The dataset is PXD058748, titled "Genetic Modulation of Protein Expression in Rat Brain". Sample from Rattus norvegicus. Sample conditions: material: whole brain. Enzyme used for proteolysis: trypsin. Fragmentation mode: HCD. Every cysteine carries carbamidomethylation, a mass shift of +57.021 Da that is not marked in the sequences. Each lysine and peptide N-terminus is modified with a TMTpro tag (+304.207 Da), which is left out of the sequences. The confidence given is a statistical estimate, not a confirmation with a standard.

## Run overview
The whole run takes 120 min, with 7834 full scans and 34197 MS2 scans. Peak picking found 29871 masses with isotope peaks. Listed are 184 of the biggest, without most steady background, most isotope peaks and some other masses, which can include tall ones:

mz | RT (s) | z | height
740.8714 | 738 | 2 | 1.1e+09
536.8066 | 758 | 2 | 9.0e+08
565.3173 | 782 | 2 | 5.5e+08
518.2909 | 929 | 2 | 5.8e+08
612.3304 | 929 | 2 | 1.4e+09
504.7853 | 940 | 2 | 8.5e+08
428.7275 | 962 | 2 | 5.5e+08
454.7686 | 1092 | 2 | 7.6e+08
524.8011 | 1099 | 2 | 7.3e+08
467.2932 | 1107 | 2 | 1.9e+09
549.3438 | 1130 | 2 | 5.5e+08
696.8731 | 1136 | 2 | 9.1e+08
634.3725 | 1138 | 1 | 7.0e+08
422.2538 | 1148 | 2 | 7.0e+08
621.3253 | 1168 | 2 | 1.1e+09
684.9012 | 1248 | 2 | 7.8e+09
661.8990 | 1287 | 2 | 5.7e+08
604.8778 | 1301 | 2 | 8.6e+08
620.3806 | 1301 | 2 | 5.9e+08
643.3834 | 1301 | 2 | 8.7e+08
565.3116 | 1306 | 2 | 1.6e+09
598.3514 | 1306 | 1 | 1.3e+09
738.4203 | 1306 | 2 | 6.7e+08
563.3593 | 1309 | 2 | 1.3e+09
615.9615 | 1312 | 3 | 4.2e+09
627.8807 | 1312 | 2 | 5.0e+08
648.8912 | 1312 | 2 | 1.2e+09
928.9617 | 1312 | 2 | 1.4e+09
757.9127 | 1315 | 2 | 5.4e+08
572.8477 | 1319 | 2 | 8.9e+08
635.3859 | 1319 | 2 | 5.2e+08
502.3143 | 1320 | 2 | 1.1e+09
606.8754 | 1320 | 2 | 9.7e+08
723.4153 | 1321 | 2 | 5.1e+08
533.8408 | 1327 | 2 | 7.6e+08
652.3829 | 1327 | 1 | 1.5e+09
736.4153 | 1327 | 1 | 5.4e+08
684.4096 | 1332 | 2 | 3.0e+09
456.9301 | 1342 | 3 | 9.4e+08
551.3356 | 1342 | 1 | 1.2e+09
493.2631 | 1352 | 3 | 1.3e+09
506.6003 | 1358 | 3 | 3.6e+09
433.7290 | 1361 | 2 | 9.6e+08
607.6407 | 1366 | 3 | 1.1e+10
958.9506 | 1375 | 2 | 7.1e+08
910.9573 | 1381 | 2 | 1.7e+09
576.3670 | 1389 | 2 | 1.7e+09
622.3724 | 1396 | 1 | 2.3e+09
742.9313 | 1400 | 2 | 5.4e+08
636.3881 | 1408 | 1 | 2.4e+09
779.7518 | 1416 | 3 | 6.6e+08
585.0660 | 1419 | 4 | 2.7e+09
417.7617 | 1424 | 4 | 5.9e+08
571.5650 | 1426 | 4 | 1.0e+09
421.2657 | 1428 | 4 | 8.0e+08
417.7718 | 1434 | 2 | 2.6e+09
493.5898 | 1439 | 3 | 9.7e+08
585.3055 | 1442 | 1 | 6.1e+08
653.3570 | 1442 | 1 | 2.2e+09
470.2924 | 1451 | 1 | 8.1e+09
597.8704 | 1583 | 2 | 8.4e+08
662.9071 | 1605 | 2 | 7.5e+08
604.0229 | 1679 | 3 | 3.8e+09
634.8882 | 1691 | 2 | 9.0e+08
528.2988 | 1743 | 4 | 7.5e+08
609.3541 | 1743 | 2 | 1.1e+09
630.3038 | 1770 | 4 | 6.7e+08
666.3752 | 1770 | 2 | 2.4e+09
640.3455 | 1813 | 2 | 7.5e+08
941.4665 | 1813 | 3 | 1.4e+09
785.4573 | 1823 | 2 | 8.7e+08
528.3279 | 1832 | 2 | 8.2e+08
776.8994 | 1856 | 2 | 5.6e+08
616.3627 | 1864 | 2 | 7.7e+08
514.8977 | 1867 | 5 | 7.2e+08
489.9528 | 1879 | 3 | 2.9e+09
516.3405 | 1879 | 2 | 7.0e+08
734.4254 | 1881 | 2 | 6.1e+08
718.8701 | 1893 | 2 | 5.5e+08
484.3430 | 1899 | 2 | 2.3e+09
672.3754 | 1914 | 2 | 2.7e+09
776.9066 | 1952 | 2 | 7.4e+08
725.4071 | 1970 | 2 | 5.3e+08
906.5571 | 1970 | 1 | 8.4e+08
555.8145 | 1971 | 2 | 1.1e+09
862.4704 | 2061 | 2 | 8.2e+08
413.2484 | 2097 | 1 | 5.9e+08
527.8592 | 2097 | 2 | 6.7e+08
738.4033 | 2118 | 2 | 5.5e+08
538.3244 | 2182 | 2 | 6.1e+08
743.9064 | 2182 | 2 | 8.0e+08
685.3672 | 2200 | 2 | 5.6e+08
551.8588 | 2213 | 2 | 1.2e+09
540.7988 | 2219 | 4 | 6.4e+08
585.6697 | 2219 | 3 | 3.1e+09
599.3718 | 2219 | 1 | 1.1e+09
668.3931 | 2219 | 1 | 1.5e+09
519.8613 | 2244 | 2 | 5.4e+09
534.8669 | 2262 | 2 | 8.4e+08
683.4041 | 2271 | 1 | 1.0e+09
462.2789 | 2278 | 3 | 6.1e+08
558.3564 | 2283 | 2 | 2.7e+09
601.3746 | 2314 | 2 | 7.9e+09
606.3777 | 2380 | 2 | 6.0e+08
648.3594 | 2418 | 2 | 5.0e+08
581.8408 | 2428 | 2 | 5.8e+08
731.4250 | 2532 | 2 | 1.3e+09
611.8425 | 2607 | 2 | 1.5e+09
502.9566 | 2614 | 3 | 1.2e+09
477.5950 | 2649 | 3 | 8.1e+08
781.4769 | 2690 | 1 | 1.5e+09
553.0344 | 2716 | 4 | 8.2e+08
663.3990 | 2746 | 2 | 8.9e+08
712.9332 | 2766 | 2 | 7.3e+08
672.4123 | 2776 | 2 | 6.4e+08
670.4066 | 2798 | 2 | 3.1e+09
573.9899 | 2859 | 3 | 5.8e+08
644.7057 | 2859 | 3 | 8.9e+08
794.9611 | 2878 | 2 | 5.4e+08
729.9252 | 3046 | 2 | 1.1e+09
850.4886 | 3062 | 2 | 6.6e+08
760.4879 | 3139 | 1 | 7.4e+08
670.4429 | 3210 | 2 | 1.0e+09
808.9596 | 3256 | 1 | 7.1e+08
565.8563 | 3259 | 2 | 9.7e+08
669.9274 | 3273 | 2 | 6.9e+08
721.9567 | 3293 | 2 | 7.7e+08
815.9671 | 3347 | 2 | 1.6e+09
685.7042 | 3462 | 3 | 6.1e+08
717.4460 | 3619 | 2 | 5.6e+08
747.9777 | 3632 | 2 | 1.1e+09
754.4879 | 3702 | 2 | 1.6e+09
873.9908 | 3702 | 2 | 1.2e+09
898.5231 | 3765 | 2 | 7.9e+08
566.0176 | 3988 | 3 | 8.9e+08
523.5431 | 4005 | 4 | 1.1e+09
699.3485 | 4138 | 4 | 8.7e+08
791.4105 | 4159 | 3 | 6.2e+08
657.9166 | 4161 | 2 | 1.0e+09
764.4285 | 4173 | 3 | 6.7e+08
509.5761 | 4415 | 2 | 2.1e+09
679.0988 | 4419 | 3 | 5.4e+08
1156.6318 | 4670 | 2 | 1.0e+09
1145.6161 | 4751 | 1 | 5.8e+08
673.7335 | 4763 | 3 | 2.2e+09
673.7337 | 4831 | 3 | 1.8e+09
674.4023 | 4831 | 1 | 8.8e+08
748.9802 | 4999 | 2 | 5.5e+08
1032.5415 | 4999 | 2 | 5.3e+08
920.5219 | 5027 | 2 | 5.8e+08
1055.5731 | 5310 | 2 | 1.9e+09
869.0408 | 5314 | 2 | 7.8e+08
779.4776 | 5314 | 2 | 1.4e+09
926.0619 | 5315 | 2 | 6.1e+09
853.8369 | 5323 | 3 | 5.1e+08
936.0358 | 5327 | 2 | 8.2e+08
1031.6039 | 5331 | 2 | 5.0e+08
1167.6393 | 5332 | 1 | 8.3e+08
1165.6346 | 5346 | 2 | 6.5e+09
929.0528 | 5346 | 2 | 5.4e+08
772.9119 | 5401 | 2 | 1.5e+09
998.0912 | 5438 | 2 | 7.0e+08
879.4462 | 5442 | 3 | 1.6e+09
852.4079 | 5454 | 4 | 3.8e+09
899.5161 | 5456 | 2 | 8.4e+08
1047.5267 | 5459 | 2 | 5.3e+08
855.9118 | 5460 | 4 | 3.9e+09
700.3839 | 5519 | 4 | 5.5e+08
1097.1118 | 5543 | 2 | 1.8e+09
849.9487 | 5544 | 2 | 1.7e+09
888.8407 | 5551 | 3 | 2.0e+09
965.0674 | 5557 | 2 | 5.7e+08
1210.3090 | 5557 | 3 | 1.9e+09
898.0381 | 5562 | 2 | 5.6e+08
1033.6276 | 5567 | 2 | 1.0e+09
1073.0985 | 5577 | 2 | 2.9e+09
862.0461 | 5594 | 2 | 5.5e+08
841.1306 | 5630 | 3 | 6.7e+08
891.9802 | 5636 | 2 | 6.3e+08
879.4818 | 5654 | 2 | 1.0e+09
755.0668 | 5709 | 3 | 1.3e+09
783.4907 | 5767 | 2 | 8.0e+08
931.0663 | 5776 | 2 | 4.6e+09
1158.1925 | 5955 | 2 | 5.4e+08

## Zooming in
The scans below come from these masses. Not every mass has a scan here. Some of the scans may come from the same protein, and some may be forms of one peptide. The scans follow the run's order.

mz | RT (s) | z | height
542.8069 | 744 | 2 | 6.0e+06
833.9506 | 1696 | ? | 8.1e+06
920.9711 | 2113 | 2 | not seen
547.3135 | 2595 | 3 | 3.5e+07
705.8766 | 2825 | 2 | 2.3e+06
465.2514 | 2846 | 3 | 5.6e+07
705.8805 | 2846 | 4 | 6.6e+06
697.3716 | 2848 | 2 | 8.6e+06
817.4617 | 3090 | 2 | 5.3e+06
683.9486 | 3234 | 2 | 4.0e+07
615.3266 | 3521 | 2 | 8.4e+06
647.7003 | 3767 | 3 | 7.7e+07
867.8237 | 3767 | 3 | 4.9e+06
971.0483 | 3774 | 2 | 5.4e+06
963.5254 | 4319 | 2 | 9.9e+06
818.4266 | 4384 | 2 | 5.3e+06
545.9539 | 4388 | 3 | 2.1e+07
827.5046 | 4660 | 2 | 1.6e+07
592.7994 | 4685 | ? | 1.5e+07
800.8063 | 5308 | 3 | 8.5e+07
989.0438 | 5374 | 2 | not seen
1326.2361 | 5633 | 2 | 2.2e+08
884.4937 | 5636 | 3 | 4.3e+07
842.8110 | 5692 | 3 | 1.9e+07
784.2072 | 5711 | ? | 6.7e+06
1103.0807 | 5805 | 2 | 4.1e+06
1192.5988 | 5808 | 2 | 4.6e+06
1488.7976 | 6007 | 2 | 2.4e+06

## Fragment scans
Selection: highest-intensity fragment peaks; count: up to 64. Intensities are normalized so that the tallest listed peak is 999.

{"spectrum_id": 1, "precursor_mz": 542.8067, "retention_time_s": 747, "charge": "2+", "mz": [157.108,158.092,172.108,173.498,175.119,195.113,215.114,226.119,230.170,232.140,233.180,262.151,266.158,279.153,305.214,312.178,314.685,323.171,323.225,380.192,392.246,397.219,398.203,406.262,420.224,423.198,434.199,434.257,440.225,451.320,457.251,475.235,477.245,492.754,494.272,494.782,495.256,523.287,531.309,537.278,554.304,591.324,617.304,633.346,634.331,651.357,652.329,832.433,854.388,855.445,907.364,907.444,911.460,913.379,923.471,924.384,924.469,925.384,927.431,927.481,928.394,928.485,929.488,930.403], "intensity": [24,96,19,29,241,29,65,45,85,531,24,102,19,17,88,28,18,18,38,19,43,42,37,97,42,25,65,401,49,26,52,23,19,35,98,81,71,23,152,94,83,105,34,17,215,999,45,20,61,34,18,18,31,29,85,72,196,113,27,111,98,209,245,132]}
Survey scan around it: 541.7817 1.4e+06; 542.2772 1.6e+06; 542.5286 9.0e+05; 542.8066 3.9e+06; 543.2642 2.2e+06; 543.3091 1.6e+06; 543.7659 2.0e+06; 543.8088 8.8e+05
Call: EPPPQGR
Confidence: fair, 75%
Alternatives: none found
Protein: N-terminal EF-hand calcium-binding protein 2 (Necab2, F1LQY6), if the peptide is right
Matched peaks:
157.11 → y1-H2O
158.09 → y1-NH3
175.12 → y1
195.11 → internal-PP
215.11 → y2-NH3
226.12 → internal-PQ
232.14 → y2
305.21 → intact tag
323.17 → internal-PPQ
380.19 → internal-PPQG
406.26 → a1
420.22 → internal-PPPQ
434.26 → b1
440.23 → y4-NH3
457.25 → y4
477.25 → internal-PPPQG
531.31 → b2
537.28 → y5-NH3
554.30 → y5
634.33 → y6-NH3
651.36 → y6

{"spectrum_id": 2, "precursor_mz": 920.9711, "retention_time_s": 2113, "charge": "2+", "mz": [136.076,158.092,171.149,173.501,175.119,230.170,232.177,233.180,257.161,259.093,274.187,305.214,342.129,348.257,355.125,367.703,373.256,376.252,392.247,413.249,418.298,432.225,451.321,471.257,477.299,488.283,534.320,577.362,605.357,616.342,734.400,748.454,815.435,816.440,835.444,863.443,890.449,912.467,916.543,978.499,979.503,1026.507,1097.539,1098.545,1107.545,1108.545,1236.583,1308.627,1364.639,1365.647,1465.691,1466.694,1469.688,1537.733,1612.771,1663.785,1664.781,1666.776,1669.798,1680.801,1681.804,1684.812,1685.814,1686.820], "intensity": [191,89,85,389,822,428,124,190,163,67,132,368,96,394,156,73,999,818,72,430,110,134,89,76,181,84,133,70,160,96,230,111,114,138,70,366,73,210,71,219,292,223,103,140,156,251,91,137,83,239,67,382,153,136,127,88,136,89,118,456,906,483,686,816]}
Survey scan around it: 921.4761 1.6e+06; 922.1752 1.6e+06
Call: ATGAEEYAQQDVVR
Confidence: firm, 99%
Alternatives: none found
Protein: 2',3'-cyclic-nucleotide 3'-phosphodiesterase (Cnp, P13233)
Matched peaks:
136.08 → immonium Y
158.09 → y1-NH3
175.12 → y1
257.16 → y2-NH3
259.09 → internal-EE
274.19 → y2
305.21 → intact tag
348.26 → a1
373.26 → y3
376.25 → b1
471.26 → y4-NH3
477.30 → b2
488.28 → y4
534.32 → b3
577.36 → a4
605.36 → b4
616.34 → y5
734.40 → b5
815.44 → y7
835.44 → a6
863.44 → b6
978.50 → y8
1026.51 → b7
1097.54 → b8
1098.55 → b8 iso1
1107.55 → y9
1236.58 → y10
1364.64 → y12
1465.69 → y13

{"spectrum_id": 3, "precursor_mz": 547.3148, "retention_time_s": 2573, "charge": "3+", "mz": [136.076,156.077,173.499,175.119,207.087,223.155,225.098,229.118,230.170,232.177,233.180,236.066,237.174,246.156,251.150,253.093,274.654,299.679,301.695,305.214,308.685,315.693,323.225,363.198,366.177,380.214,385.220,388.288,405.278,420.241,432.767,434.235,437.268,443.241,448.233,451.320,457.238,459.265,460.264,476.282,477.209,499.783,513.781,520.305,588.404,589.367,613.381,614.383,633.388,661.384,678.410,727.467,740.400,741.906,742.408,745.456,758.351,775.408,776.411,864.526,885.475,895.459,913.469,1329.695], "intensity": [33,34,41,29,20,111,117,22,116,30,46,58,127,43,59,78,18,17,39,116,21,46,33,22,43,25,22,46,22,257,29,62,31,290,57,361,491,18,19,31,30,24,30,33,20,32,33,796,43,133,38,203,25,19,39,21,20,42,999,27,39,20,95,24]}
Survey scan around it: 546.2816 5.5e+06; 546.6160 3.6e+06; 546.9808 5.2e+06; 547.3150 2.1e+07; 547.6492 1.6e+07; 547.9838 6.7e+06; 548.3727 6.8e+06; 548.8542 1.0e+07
Call: DQLDHIYK
Confidence: firm, 99%
Alternatives: none found
Protein: Clustered mitochondria protein homolog (Cluh, A0A0U1RRV5)
Matched peaks:
136.08 → immonium Y
223.16 → internal-HI-CO
225.10 → internal-DH-CO
229.12 → internal-LD
251.15 → internal-HI
253.09 → internal-DH
305.21 → intact tag
366.18 → internal-LDH
420.24 → b1
432.77 → y4²⁺
448.23 → b5-H2O²⁺
451.32 → y1
457.24 → b5²⁺
513.78 → b6²⁺
520.31 → a2
614.38 → y2
633.39 → a3
661.38 → b3
727.47 → y3
776.41 → b4
864.53 → y4
885.48 → a5
895.46 → b5-H2O
913.47 → b5

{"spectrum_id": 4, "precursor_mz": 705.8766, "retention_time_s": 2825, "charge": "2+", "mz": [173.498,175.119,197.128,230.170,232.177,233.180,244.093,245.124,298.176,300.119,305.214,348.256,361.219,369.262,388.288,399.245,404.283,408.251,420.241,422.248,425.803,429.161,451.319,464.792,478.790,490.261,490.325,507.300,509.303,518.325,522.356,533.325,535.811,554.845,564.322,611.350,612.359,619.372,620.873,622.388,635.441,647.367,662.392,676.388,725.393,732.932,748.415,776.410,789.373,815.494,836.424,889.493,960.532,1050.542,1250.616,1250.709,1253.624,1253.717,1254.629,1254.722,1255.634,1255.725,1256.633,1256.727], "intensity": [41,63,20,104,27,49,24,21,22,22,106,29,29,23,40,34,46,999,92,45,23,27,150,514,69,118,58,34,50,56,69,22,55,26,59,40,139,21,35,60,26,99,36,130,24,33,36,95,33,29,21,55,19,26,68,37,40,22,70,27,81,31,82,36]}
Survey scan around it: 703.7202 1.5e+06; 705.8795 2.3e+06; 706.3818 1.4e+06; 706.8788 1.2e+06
Call: GFLPSDEVSR
Confidence: tentative, 40%
Alternatives: none found
Protein: Transmembrane protein 117 (Tmem117, F1LWX9), if the peptide is right
Matched peaks:
175.12 → y1
245.12 → y2-NH3
305.21 → intact tag
361.22 → y3
490.26 → y4
509.30 → b2
622.39 → b3
789.37 → y7
1050.54 → b7

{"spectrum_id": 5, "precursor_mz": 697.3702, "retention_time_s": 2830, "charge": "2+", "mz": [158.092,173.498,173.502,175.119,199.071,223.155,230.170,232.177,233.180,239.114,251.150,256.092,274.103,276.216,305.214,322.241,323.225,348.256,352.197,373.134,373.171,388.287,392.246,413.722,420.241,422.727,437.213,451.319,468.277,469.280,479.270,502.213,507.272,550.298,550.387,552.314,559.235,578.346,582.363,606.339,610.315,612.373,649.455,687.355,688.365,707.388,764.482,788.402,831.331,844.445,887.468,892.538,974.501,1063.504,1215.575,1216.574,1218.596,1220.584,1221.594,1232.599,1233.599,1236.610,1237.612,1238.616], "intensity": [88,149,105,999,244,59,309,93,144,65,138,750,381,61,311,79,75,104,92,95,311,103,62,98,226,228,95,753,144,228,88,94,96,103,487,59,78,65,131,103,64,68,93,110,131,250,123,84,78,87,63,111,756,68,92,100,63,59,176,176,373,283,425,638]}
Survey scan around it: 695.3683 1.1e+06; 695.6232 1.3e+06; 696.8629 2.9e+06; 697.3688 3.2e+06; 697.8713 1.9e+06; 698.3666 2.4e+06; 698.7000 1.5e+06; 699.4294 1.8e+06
Call: DSVTHLFDR
Confidence: firm, 99%
Alternatives: none found
Protein: Vesicle amine transport 1-like (Vat1l, M0R3N4)
Matched peaks:
158.09 → y1-NH3
175.12 → y1
305.21 → intact tag
352.20 → internal-THL
392.25 → a1
413.72 → b5-H2O²⁺
420.24 → b1
422.73 → b5²⁺
437.21 → y3
479.27 → b6²⁺
507.27 → b2
550.30 → y4
578.35 → a3
606.34 → b3
610.32 → b8²⁺
687.36 → y5
688.37 → precursor-H2O²⁺
707.39 → b4
788.40 → y6
844.45 → b5
887.47 → y7
974.50 → y8

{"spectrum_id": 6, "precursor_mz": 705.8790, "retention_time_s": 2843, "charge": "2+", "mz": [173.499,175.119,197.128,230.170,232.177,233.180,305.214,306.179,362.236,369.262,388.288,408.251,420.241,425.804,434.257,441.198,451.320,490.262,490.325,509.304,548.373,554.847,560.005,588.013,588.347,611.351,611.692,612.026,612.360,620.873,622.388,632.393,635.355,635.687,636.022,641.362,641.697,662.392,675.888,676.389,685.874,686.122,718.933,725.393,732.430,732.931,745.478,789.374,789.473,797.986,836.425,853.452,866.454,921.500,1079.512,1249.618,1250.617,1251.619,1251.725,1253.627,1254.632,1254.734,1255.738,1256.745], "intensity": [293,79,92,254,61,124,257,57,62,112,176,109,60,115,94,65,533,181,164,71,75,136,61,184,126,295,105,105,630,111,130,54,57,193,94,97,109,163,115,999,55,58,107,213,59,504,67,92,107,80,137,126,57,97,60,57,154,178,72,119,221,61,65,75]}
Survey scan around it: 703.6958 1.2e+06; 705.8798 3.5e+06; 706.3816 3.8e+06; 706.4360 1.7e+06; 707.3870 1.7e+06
Call: GFLPSDEVSR
Confidence: tentative, 60%
Alternatives: none found
Protein: Transmembrane protein 117 (Tmem117, F1LWX9), if the peptide is right
Matched peaks:
175.12 → y1
305.21 → intact tag
362.24 → b1
490.26 → y4
509.30 → b2
622.39 → b3
789.37 → y7
921.50 → b6

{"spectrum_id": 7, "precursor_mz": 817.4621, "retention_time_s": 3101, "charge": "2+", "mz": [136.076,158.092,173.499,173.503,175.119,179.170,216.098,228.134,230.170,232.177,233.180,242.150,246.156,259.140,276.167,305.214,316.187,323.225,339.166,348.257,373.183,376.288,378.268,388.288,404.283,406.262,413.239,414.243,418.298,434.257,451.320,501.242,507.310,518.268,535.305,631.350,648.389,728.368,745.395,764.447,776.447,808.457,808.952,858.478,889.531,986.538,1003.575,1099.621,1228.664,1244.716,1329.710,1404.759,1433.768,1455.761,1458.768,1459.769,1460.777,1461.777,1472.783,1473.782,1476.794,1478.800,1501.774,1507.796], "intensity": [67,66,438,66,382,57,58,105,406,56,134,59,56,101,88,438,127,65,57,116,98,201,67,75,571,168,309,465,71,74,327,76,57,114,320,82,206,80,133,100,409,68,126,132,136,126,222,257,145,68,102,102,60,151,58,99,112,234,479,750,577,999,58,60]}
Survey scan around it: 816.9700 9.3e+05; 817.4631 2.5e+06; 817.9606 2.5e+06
Call: TELQINIQNTR
Confidence: firm, 99%
Alternatives: none found
Protein: Rho GTPase-activating protein 10 (Arhgap10, A6IYL0)
Matched peaks:
158.09 → y1-NH3
175.12 → y1
259.14 → y2-NH3
276.17 → y2
305.21 → intact tag
373.18 → y3-NH3
378.27 → a1
406.26 → b1
501.24 → y4-NH3
507.31 → a2
518.27 → y4
535.31 → b2
631.35 → y5
648.39 → b3
728.37 → y6-NH3
745.40 → y6
776.45 → b4
808.46 → precursor-H2O²⁺
808.95 → precursor-NH3²⁺
858.48 → y7
889.53 → b5
986.54 → y8
1003.58 → b6
1099.62 → y9
1228.66 → y10
1244.72 → b8

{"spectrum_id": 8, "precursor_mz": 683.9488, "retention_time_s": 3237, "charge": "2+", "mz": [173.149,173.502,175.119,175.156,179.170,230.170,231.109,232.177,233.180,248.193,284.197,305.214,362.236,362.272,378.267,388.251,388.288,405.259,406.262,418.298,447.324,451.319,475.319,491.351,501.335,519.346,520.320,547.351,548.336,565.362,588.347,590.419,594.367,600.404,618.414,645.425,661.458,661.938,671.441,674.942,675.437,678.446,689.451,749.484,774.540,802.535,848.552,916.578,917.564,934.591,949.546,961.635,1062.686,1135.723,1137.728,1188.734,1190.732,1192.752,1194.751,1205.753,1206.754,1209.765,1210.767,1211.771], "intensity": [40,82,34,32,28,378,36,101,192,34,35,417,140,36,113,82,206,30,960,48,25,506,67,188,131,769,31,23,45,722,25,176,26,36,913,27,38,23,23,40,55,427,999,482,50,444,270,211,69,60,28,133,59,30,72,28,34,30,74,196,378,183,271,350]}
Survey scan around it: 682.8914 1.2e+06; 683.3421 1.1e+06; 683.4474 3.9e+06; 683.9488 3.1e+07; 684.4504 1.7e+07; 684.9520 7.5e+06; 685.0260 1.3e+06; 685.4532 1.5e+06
Call: TIVAINK
Confidence: firm, 99%
Alternatives: none found
Protein: Electron transfer flavoprotein subunit alpha, mitochondrial (Etfa, P13803)
Matched peaks:
284.20 → internal-IVA
305.21 → intact tag
378.27 → a1
406.26 → b1
451.32 → y1
491.35 → a2
501.34 → b2-H2O
519.35 → b2
547.35 → y2-H2O
548.34 → y2-NH3
565.36 → y2
590.42 → a3
600.40 → b3-H2O
618.41 → b3
661.46 → a4
671.44 → b4-H2O
674.94 → precursor-H2O²⁺
675.44 → precursor-NH3²⁺
678.45 → y3
689.45 → b4
749.48 → y4
774.54 → a5
802.54 → b5
848.55 → y5
916.58 → b6
961.64 → y6

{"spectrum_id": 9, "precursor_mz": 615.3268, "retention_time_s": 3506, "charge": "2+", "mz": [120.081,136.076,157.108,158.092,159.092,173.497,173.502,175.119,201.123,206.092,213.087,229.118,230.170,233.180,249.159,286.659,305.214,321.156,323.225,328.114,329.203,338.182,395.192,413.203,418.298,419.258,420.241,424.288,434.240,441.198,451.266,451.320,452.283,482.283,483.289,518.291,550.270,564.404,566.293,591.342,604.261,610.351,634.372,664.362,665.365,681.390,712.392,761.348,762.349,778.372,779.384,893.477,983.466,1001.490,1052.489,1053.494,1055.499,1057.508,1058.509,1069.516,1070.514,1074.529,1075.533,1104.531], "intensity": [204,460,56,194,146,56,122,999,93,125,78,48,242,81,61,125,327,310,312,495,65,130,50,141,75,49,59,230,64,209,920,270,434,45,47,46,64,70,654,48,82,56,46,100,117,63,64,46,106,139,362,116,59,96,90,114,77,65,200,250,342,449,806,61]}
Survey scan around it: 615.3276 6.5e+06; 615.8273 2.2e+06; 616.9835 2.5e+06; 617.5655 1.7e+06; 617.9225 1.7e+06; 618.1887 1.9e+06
Call: FPDDLYR
Confidence: good, 95%
Alternatives: none found
Protein: proton-translocating NAD(P)(+) transhydrogenase (Nnt, A0A8I6A0P0)
Matched peaks:
120.08 → immonium F
136.08 → immonium Y
157.11 → y1-H2O
158.09 → y1-NH3
175.12 → y1
201.12 → internal-DL-CO
213.09 → internal-PD
229.12 → internal-DL
305.21 → intact tag
321.16 → y2-NH3
328.11 → internal-PDD
338.18 → y2
424.29 → a1
434.24 → y3-NH3
441.20 → internal-PDDL
451.27 → y3
452.28 → b1
566.29 → y4
604.26 → internal-PDDLY
664.36 → b3
761.35 → y6-NH3
778.37 → y6
779.38 → b4

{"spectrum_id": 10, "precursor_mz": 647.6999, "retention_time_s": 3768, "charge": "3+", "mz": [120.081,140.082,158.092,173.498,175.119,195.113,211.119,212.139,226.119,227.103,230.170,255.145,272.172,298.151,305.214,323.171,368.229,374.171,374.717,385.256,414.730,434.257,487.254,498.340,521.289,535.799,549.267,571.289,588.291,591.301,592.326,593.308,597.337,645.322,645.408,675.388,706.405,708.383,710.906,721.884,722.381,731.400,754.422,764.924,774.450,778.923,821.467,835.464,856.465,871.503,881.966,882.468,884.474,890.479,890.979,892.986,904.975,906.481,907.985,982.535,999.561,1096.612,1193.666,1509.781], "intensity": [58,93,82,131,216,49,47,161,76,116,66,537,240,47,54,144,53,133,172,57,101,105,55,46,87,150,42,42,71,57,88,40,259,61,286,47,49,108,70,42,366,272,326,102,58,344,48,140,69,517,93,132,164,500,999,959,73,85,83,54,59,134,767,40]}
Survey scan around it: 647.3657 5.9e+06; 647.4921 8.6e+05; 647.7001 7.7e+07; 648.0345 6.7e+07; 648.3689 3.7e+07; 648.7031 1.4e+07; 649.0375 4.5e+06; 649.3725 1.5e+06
Call: ESARPPQPEFLLPR
Confidence: firm, 99%
Alternatives: none found
Protein: Caytaxin (Atcay, Q1M168)
Matched peaks:
120.08 → immonium F
158.09 → y1-NH3
175.12 → y1
195.11 → internal-PP
226.12 → internal-PQ
227.10 → internal-PE
255.15 → y2-NH3
272.17 → y2
305.21 → intact tag
323.17 → internal-PPQ
368.23 → y3-NH3
374.17 → internal-PEF
374.72 → b4²⁺
385.26 → y3
414.73 → b5-NH3²⁺
434.26 → b1
487.25 → internal-PEFL
498.34 → y4
521.29 → b2
535.80 → b7²⁺
549.27 → internal-PPQPE
592.33 → b3
597.34 → y10²⁺
645.41 → y5
675.39 → y11²⁺
710.91 → y12²⁺
722.38 → b10²⁺
731.40 → b4-NH3
754.42 → y13²⁺
774.45 → y6
778.92 → b11²⁺
835.46 → b12²⁺
871.50 → y7
982.54 → y8-NH3
999.56 → y8
1096.61 → y9
1193.67 → y10

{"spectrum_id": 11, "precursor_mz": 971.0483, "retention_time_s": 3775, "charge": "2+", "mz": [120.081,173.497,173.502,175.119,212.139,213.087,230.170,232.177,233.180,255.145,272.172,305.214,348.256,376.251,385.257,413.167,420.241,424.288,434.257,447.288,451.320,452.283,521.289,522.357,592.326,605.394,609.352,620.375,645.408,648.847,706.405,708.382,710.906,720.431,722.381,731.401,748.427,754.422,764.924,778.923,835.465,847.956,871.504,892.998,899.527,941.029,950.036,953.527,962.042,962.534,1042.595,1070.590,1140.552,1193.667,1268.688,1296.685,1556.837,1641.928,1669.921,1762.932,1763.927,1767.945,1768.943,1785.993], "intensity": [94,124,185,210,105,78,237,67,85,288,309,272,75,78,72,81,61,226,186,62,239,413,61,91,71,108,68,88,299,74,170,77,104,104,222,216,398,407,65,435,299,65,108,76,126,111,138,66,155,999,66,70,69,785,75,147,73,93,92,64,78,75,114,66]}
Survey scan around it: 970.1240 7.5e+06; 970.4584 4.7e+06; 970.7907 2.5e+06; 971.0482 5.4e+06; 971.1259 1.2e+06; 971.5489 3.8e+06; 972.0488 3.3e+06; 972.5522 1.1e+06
The same neutral mass as scan 10, in a different charge state and at about the same time. Shared peaks include scan 10's y1, y2, y3, y5, y7, y10, y12²⁺ and y13²⁺.
Call: ESARPPQPEFLLPR
Confidence: firm, 99%
Alternatives: none found
Protein: Caytaxin (Atcay, Q1M168)
Matched peaks:
120.08 → immonium F
175.12 → y1
255.15 → y2-NH3
272.17 → y2
305.21 → intact tag
385.26 → y3
434.26 → b1
521.29 → b2
592.33 → b3
645.41 → y5
648.85 → b9²⁺
710.91 → y12²⁺
720.43 → a4
722.38 → b10²⁺
731.40 → b4-NH3
748.43 → b4
754.42 → y13²⁺
778.92 → b11²⁺
835.47 → b12²⁺
871.50 → y7
962.04 → precursor-H2O²⁺
962.53 → precursor-NH3²⁺
1042.60 → a7
1070.59 → b7
1193.67 → y10
1268.69 → a9
1296.69 → b9
1556.84 → b11
1641.93 → a12
1669.92 → b12

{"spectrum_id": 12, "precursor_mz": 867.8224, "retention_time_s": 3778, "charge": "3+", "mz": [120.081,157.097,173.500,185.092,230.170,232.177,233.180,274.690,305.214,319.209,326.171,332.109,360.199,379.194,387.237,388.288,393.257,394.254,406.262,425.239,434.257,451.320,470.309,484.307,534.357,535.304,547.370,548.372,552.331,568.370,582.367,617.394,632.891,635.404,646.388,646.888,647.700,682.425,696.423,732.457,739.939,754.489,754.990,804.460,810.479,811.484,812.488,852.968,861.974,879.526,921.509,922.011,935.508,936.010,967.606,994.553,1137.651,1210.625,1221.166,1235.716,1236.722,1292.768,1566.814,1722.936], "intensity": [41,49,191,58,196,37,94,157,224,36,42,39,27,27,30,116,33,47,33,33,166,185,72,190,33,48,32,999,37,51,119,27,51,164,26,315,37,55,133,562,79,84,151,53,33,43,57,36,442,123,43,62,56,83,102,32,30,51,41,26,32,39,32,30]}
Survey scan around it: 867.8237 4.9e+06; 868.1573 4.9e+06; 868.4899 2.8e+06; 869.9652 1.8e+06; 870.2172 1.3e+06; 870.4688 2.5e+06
Call: ETKPVEVSEDFPSPK
Confidence: firm, 99%
Alternatives: none found
Protein: Dpy-19 like C-mannosyltransferase 3 (Dpy19l3, D4A9G5)
Matched peaks:
120.08 → immonium F
157.10 → internal-PS-CO
185.09 → internal-PS
274.69 → y2²⁺
305.21 → intact tag
326.17 → internal-PVE
332.11 → internal-SED
406.26 → a1
425.24 → internal-PVEV
434.26 → b1
451.32 → y1
484.31 → b3²⁺
534.36 → internal-TK
535.30 → b2
548.37 → y2
582.37 → b5²⁺
617.39 → y3-H2O
635.40 → y3
646.89 → b6²⁺
696.42 → b7²⁺
732.46 → y4
739.94 → b8²⁺
804.46 → b9²⁺
852.97 → b10-H2O²⁺
861.97 → b10²⁺
879.53 → y5
935.51 → b11²⁺
936.01 → b11²⁺ iso1
967.61 → b3
994.55 → y6
1210.63 → y8
1292.77 → b6
1722.94 → b10

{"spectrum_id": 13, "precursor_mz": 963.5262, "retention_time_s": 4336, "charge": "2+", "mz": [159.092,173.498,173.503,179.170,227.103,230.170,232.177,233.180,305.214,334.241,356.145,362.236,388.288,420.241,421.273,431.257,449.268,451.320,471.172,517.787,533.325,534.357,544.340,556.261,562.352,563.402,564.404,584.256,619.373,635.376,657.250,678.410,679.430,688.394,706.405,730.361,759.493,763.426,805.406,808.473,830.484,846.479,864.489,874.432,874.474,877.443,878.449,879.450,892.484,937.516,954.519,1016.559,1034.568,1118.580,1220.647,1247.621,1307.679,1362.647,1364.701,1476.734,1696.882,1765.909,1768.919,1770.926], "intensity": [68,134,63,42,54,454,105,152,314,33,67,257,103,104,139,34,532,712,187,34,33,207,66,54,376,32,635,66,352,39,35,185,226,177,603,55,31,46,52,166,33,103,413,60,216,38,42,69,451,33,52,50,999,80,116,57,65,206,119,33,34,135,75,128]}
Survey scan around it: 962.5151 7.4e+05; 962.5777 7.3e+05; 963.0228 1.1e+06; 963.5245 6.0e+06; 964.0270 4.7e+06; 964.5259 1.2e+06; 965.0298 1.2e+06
Call: GSIGSWPEEDLK
Confidence: firm, 99%
Alternatives: none found
Protein: Mevalonate kinase (Mvk, P17256)
Matched peaks:
159.09 → immonium W
227.10 → internal-PE
305.21 → intact tag
334.24 → a1
356.15 → internal-PEE
362.24 → b1
421.27 → a2
431.26 → b2-H2O
449.27 → b2
451.32 → y1
471.17 → internal-PEED
517.79 → y6²⁺
534.36 → a3
544.34 → b3-H2O
562.35 → b3
564.40 → y2
584.26 → internal-PEEDL
619.37 → b4
678.41 → a5
679.43 → y3
688.39 → b5-H2O
706.41 → b5
808.47 → y4
864.49 → a6
874.47 → b6-H2O
892.48 → b6
937.52 → y5
954.52 → precursor-H2O²⁺
1016.56 → y6-H2O
1034.57 → y6
1118.58 → b8
1220.65 → y7
1247.62 → b9
1307.68 → y8
1362.65 → b10
1364.70 → y9

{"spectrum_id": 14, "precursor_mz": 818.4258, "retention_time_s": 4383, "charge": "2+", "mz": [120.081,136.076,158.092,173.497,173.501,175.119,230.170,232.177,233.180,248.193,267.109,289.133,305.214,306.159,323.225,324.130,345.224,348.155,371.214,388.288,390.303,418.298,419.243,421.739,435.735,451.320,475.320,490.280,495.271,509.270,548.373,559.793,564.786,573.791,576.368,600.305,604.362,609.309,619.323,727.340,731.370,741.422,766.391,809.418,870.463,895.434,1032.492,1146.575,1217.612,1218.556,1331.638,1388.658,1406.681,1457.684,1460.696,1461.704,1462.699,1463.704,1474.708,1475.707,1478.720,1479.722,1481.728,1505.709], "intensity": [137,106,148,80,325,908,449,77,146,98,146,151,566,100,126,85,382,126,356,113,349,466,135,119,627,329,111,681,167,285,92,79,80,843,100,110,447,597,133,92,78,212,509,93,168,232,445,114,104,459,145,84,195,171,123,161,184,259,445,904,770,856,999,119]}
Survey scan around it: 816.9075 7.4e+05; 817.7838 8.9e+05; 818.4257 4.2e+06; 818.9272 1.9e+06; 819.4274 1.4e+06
Call: LGEHEFEALMR
Confidence: firm, 99%
Alternatives: none found
Protein: Beta-adducin (Add2, Q05764)
Matched peaks:
120.08 → immonium F
158.09 → y1-NH3
175.12 → y1
267.11 → internal-EH
289.13 → y2-NH3
305.21 → intact tag
306.16 → y2
324.13 → internal-GEH
348.16 → internal-FEA
390.30 → a1
418.30 → b1
419.24 → y3
435.74 → b5²⁺
475.32 → b2
490.28 → y4
509.27 → b6²⁺
564.79 → b7-H2O²⁺
573.79 → b7²⁺
576.37 → a3
600.31 → b8-H2O²⁺
604.36 → b3
609.31 → b8²⁺
619.32 → y5
731.37 → b10²⁺
741.42 → b4
766.39 → y6
809.42 → precursor-H2O²⁺
870.46 → b5
895.43 → y7
1032.49 → y8
1146.58 → b7
1217.61 → b8
1218.56 → y10

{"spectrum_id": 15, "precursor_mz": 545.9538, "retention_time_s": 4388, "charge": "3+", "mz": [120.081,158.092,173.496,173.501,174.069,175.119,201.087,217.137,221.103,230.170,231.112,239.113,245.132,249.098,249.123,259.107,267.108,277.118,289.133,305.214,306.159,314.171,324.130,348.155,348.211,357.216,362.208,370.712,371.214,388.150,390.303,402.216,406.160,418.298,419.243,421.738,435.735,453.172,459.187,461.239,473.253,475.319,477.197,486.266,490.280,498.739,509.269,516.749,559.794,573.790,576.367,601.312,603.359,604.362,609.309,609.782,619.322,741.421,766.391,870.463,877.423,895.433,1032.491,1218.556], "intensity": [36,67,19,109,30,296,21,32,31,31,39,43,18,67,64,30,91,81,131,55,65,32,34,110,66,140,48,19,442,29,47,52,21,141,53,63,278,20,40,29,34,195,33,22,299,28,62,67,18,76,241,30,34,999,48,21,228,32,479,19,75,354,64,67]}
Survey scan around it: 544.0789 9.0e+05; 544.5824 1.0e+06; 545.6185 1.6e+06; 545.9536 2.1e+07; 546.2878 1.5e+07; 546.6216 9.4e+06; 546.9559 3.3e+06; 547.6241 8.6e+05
Same neutral mass as scan 14, at another charge and at about the same time. The peaks in common include that scan's y2, y3, y4, y5, y6, y7, y8 and y10.
Call: LGEHEFEALMR
Confidence: firm, 99%
Alternatives: none found
Protein: Beta-adducin (Add2, Q05764)
Matched peaks:
120.08 → immonium F
158.09 → y1-NH3
175.12 → y1
201.09 → internal-EA
217.14 → internal-LM-CO
239.11 → internal-EH-CO
245.13 → internal-LM
249.10 → internal-EH-H2O
249.12 → internal-EF-CO
259.11 → internal-EF-H2O
267.11 → internal-EH
277.12 → internal-EF
289.13 → y2-NH3
305.21 → intact tag
306.16 → y2
314.17 → internal-EAL
324.13 → internal-GEH
348.16 → internal-FEA
362.21 → b4-H2O²⁺
371.21 → b4²⁺
388.15 → internal-EFE-H2O
390.30 → a1
402.22 → y3-NH3
406.16 → internal-EFE
418.30 → b1
419.24 → y3
435.74 → b5²⁺
453.17 → internal-GEHE
461.24 → internal-FEAL
473.25 → y4-NH3
475.32 → b2
477.20 → internal-EFEA
490.28 → y4
509.27 → b6²⁺
516.75 → y8²⁺
573.79 → b7²⁺
576.37 → a3
601.31 → y5-H2O
604.36 → b3
609.31 → b8²⁺
609.78 → y10²⁺
619.32 → y5
741.42 → b4
766.39 → y6
870.46 → b5
877.42 → y7-H2O
895.43 → y7
1032.49 → y8
1218.56 → y10

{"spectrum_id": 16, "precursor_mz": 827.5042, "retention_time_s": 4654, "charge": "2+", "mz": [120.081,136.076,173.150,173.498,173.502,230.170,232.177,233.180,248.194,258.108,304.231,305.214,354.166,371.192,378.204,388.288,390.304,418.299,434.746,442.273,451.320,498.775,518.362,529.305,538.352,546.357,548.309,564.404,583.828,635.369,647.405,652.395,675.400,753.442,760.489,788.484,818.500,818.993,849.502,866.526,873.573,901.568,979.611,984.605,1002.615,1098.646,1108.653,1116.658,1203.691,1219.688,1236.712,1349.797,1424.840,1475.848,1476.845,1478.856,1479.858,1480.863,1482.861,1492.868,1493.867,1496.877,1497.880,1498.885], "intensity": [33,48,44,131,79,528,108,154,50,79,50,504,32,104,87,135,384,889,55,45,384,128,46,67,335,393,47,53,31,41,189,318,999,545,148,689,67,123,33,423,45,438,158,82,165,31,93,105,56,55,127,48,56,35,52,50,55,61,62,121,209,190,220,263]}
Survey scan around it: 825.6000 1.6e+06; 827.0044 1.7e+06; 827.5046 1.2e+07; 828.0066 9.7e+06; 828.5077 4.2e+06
Call: LQEILTNSK
Confidence: firm, 99%
Alternatives: none found
Protein: GRIP1 associated protein 1 (Gripap1, A0A8I6ARM9)
Matched peaks:
258.11 → internal-QE
305.21 → intact tag
371.19 → internal-QEI
390.30 → a1
418.30 → b1
451.32 → y1
518.36 → a2
538.35 → y2
546.36 → b2
635.37 → y3-NH3
647.41 → a3
652.40 → y3
675.40 → b3
753.44 → y4
760.49 → a4
788.48 → b4
818.50 → precursor-H2O²⁺
818.99 → precursor-NH3²⁺
849.50 → y5-NH3
866.53 → y5
873.57 → a5
901.57 → b5
979.61 → y6
984.61 → b6-H2O
1002.62 → b6
1098.65 → b7-H2O
1108.65 → y7
1116.66 → b7
1203.69 → b8
1219.69 → y8-NH3
1236.71 → y8

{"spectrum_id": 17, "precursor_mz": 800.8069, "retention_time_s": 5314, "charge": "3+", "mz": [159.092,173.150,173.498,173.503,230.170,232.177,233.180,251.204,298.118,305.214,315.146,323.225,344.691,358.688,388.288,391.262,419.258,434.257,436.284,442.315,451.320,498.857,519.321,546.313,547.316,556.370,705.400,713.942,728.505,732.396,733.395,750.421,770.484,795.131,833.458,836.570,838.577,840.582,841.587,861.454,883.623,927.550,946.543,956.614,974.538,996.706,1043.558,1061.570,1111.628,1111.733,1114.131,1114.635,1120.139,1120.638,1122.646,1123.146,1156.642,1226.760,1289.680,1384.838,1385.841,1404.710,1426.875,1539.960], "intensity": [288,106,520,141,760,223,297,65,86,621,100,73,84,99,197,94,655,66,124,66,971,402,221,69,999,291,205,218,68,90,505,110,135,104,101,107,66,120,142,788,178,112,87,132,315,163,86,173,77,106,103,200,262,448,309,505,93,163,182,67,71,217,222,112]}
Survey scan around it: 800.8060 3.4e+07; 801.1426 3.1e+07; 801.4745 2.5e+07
Call: NQWQLSLDDLKK
Confidence: firm, 99%
Alternatives: none found
Protein: 2',3'-cyclic-nucleotide 3'-phosphodiesterase (Cnp, P13233)
Matched peaks:
159.09 → immonium W
305.21 → intact tag
315.15 → internal-QW
391.26 → a1
419.26 → b1
442.32 → y2²⁺
451.32 → y1
498.86 → y3²⁺
519.32 → a2
547.32 → b2
556.37 → y4²⁺
705.40 → a3
713.94 → y7²⁺
733.40 → b3
770.48 → y8²⁺
795.13 → precursor-NH3³⁺
833.46 → a4
861.45 → b4
883.62 → y2
927.55 → y10²⁺
946.54 → a5
974.54 → b5
996.71 → y3
1043.56 → b6-H2O
1061.57 → b6
1111.73 → y4
1156.64 → b7-H2O
1226.76 → y5
1289.68 → b8
1404.71 → b9
1426.88 → y7
1539.96 → y8

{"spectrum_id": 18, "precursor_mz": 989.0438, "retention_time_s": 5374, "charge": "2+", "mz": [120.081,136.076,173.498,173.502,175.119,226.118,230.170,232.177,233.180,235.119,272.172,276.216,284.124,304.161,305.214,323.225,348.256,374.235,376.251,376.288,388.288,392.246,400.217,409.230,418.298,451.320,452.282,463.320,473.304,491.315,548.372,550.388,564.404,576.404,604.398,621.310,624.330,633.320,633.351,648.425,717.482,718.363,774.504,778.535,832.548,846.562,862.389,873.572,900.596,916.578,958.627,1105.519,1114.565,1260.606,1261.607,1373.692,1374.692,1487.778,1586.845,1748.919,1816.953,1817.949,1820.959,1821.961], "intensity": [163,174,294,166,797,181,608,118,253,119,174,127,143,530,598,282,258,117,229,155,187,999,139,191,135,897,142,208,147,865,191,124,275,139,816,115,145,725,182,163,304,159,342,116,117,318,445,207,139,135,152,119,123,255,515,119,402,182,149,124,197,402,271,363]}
Call: SVIIGVIEGGDVTEER
Confidence: firm, 99%
Alternatives: none found
Protein: Queuine tRNA-ribosyltransferase accessory subunit 2 (Qtrt2, A0A1W2Q6P4)
Matched peaks:
175.12 → y1
304.16 → y2
305.21 → intact tag
392.25 → b1
463.32 → a2
473.30 → b2-H2O
491.32 → b2
576.40 → a3
604.40 → b3
633.32 → y5
717.48 → b4
774.50 → b5
862.39 → y8
873.57 → b6
1260.61 → y12
1373.69 → y13

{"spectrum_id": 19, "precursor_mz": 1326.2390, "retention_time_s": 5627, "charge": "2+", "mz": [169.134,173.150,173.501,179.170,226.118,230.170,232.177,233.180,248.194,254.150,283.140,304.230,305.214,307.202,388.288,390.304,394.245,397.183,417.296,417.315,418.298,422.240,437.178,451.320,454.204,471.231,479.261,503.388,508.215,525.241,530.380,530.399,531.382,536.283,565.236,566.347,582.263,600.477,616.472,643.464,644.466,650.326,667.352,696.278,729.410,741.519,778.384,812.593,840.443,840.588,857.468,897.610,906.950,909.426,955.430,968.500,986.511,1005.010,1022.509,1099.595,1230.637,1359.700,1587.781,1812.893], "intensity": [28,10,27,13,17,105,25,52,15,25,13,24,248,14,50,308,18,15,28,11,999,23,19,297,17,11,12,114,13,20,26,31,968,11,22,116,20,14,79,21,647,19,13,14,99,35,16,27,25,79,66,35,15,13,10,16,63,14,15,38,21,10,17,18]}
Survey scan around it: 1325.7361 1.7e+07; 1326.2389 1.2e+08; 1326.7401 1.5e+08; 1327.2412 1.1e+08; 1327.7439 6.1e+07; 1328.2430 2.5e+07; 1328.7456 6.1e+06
Call: LILPVGPAGGNQMLEQYDK
Confidence: firm, 99%
Alternatives: none found
Protein: Protein-L-isoaspartate(D-aspartate) O-methyltransferase (Pcmt1, P22062)
Matched peaks:
226.12 → internal-GPA
254.15 → internal-PVG
283.14 → internal-GPAG
305.21 → intact tag
390.30 → a1
397.18 → internal-PAGGN
418.30 → b1
422.24 → internal-PVGPA
451.32 → y1
479.26 → internal-PVGPAG
503.39 → a2
525.24 → internal-PAGGNQ
531.38 → b2
566.35 → y2
616.47 → a3
644.47 → b3
729.41 → y3
741.52 → b4
812.59 → a5
840.44 → y4-NH3
840.59 → b5
857.47 → y4
897.61 → b6
968.50 → y5-H2O
986.51 → y5
1099.60 → y6
1230.64 → y7

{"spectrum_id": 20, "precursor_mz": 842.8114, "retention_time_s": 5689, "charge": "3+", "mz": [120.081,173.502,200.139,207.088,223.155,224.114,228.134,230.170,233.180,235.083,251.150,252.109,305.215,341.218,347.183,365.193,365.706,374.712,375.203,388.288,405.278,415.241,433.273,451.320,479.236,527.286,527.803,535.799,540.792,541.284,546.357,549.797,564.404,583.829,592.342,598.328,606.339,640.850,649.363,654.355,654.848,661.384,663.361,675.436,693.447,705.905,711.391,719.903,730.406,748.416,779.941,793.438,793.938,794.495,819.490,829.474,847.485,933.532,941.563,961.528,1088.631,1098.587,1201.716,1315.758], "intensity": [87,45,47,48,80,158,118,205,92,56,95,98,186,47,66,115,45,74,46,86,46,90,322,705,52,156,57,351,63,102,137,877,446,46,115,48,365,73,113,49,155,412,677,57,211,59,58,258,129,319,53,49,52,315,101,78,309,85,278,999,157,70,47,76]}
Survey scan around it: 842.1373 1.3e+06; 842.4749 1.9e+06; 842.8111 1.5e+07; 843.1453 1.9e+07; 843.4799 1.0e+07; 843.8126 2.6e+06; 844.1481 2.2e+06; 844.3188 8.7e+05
Call: QIDSVNHLNLFFTELK
Confidence: firm, 99%
Alternatives: none found
Protein: Elongator complex protein 1 (Ikbkap, A6KDR4)
Matched peaks:
120.08 → immonium F
200.14 → internal-LN-CO
223.16 → internal-HL-CO
224.11 → internal-NH-CO
228.13 → internal-LN
251.15 → internal-HL
252.11 → internal-NH
305.22 → intact tag
341.22 → internal-LNL
365.19 → internal-NHL
375.20 → internal-NLF
405.28 → a1
433.27 → b1
451.32 → y1
479.24 → internal-NHLN
540.79 → b7-H2O²⁺
541.28 → b7-NH3²⁺
546.36 → b2
549.80 → b7²⁺
564.40 → y2
606.34 → b8²⁺
654.36 → b9-H2O²⁺
654.85 → b9-NH3²⁺
661.38 → b3
663.36 → b9²⁺
675.44 → y3-H2O
693.45 → y3
711.39 → b10-NH3²⁺
719.90 → b10²⁺
730.41 → b4-H2O
748.42 → b4
793.44 → b11²⁺
793.94 → b11²⁺ iso1
794.50 → y4
819.49 → a5
829.47 → b5-H2O
847.49 → b5
933.53 → y13²⁺
941.56 → y5
961.53 → b6
1088.63 → y6
1098.59 → b7
1201.72 → y7
1315.76 → y8

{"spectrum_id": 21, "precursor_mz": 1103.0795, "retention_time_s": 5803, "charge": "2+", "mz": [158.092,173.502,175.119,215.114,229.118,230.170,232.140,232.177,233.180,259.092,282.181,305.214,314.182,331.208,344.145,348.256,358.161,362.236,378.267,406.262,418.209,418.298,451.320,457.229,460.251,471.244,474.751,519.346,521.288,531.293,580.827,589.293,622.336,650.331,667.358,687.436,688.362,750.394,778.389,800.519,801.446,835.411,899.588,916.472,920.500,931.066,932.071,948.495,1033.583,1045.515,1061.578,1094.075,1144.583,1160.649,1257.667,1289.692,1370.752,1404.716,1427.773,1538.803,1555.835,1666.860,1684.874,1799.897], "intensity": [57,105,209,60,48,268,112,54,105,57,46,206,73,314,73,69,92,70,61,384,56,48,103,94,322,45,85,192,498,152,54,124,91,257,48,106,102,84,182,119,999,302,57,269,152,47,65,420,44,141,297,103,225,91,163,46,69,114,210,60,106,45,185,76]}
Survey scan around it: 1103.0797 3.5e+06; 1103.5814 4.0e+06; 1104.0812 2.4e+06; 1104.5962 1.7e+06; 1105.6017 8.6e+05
Call: TDEQGLIVEDLVEEVGR
Confidence: firm, 99%
Alternatives: none found
Protein: Ras GTPase-activating protein 1 (Rasa1, P50904)
Matched peaks:
158.09 → y1-NH3
175.12 → y1
215.11 → y2-NH3
229.12 → internal-VE
232.14 → y2
259.09 → internal-EE
305.21 → intact tag
314.18 → y3-NH3
331.21 → y3
344.15 → internal-VED
358.16 → internal-EDL
378.27 → a1
406.26 → b1
457.23 → internal-IVED
460.25 → y4
471.24 → internal-LVEE
521.29 → b2
589.29 → y5
622.34 → a3
650.33 → b3
688.36 → y6
750.39 → a4
778.39 → b4
801.45 → y7
835.41 → b5
916.47 → y8
920.50 → a6
948.50 → b6
1033.58 → a7
1045.52 → y9
1061.58 → b7
1094.08 → precursor-H2O²⁺
1144.58 → y10
1160.65 → b8
1257.67 → y11
1289.69 → b9
1370.75 → y12
1404.72 → b10
1427.77 → y13
1538.80 → y14-NH3
1555.84 → y14
1666.86 → y15-H2O
1684.87 → y15
1799.90 → y16

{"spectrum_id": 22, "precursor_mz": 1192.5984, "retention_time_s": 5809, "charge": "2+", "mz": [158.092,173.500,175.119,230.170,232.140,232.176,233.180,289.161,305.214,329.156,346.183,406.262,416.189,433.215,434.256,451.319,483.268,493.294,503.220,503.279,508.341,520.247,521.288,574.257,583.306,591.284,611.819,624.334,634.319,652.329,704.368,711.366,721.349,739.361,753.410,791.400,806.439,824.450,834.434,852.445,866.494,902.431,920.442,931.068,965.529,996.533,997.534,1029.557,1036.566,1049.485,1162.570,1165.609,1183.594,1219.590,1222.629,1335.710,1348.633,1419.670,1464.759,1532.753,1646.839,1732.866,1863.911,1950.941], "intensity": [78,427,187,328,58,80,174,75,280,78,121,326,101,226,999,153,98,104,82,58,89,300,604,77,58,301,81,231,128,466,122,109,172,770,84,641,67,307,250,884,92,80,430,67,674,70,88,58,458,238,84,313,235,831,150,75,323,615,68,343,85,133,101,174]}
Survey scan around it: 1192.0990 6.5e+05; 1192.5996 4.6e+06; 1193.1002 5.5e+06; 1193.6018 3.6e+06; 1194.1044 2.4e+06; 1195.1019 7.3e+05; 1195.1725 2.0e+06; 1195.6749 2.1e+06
Call: ESMSLLAEGLEESLASSGGGR
Confidence: firm, 99%
Alternatives: none found
Protein: Nuclear pore complex protein Nup133 (Nup133, D3Z8B2)
Matched peaks:
158.09 → y1-NH3
175.12 → y1
232.14 → y2
289.16 → y3
305.21 → intact tag
329.16 → y4-NH3
346.18 → y4
406.26 → a1
416.19 → y5-NH3
433.22 → y5
434.26 → b1
493.29 → a2
503.22 → y6-NH3
503.28 → b2-H2O
520.25 → y6
521.29 → b2
574.26 → y7-NH3
591.28 → y7
624.33 → a3
634.32 → b3-H2O
652.33 → b3
704.37 → y8
711.37 → a4
721.35 → b4-H2O
739.36 → b4
791.40 → y9
824.45 → a5
834.43 → b5-H2O
852.45 → b5
902.43 → y10-H2O
920.44 → y10
965.53 → b6
1036.57 → b7
1049.49 → y11
1162.57 → y12
1165.61 → b8
1183.59 → precursor-H2O²⁺
1219.59 → y13
1222.63 → b9
1335.71 → b10
1348.63 → y14
1419.67 → y15
1464.76 → b11
1532.75 → y16
1732.87 → y18
1863.91 → y19
1950.94 → y20

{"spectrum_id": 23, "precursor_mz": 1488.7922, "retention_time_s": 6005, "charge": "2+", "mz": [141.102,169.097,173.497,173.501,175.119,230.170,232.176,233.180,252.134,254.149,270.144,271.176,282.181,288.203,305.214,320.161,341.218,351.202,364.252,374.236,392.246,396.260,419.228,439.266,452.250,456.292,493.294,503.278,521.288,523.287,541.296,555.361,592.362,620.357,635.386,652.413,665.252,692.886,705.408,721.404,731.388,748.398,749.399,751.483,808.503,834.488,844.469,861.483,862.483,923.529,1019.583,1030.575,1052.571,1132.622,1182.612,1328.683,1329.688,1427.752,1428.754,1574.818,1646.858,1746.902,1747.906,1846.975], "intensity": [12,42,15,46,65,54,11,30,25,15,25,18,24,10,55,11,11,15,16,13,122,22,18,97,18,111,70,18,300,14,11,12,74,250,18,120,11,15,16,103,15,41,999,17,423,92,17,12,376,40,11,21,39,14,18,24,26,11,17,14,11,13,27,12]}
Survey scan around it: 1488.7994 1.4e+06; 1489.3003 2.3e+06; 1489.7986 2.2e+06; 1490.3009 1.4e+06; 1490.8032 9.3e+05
Call: SEVEIPATVTAFVFEEDGVPVPALR
Confidence: firm, 99%
Alternatives: none found
Protein: Beta-adducin (Add2, Q05764)
Matched peaks:
141.10 → internal-PA-CO
169.10 → internal-PA
175.12 → y1
252.13 → internal-PAT-H2O
254.15 → internal-GVP
270.14 → internal-PAT
271.18 → y2-NH3
282.18 → internal-IPA
288.20 → y2
305.21 → intact tag
320.16 → internal-TAF
364.25 → a1
392.25 → b1
419.23 → internal-VTAF
439.27 → y4-NH3
456.29 → y4
493.29 → a2
503.28 → b2-H2O
521.29 → b2
541.30 → internal-PATVTA
555.36 → y5
592.36 → a3
620.36 → b3
635.39 → y6-NH3
652.41 → y6
721.40 → a4
731.39 → b4-H2O
749.40 → b4
751.48 → y7
808.50 → y8
834.49 → a5
844.47 → b5-H2O
862.48 → b5
923.53 → y9
1030.58 → b7
1052.57 → y10
1328.68 → y12
1329.69 → y12 iso1
1427.75 → y13
1428.75 → y13 iso1
1574.82 → y14
1746.90 → y16
1747.91 → y16 iso1

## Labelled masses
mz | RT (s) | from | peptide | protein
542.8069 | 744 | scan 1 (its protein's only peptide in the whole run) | EPPPQGR (uncertain) | Necab2, if the peptide is right (rests on one peptide)
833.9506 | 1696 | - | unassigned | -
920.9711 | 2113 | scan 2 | ATGAEEYAQQDVVR | Cnp
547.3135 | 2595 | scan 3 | DQLDHIYK | Cluh
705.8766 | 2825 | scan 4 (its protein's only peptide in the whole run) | GFLPSDEVSR (only a guess) | Tmem117, if the peptide is right (rests on one peptide)
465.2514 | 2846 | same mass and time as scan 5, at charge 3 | DSVTHLFDR | Vat1l
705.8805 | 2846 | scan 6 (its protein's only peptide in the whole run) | GFLPSDEVSR (uncertain) | Tmem117, if the peptide is right (rests on one peptide)
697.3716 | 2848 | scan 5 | DSVTHLFDR | Vat1l
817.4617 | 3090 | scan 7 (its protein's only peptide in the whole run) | TELQINIQNTR | Arhgap10 (rests on one peptide)
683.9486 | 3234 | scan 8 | TIVAINK | Etfa
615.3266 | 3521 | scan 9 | FPDDLYR | Nnt
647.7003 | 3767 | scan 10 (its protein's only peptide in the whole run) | ESARPPQPEFLLPR | Atcay (rests on one peptide)
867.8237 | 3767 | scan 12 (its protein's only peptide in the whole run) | ETKPVEVSEDFPSPK | Dpy19l3 (rests on one peptide)
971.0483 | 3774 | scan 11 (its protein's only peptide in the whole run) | ESARPPQPEFLLPR | Atcay (rests on one peptide)
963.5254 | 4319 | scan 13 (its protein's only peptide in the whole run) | GSIGSWPEEDLK | Mvk (rests on one peptide)
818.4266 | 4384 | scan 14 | LGEHEFEALMR | Add2
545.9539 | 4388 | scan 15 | LGEHEFEALMR | Add2
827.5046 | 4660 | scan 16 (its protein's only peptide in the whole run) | LQEILTNSK | Gripap1 (rests on one peptide)
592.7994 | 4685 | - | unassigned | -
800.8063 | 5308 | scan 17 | NQWQLSLDDLKK | Cnp
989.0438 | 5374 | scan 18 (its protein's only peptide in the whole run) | SVIIGVIEGGDVTEER | Qtrt2 (rests on one peptide)
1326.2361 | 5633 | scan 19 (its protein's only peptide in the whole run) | LILPVGPAGGNQMLEQYDK | Pcmt1 (rests on one peptide)
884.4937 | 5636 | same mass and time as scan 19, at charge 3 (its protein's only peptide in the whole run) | LILPVGPAGGNQMLEQYDK | Pcmt1 (rests on one peptide)
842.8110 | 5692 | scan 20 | QIDSVNHLNLFFTELK | Ikbkap
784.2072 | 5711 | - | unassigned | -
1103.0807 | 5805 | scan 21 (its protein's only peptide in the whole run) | TDEQGLIVEDLVEEVGR | Rasa1 (rests on one peptide)
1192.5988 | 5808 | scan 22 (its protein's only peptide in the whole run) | ESMSLLAEGLEESLASSGGGR | Nup133 (rests on one peptide)
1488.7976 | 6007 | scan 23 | SEVEIPATVTAFVFEEDGVPVPALR | Add2

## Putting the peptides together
- Scans 2 and 17: 2 peptides of 2',3'-cyclic-nucleotide 3'-phosphodiesterase (Cnp, P13233). These scans cover residues 164-175 and 261-274 of its 420 residues.
- Scans 14, 15 and 23: 2 peptides of Beta-adducin (Add2, Q05764). These scans cover residues 360-370 and 396-420 of its 725 residues.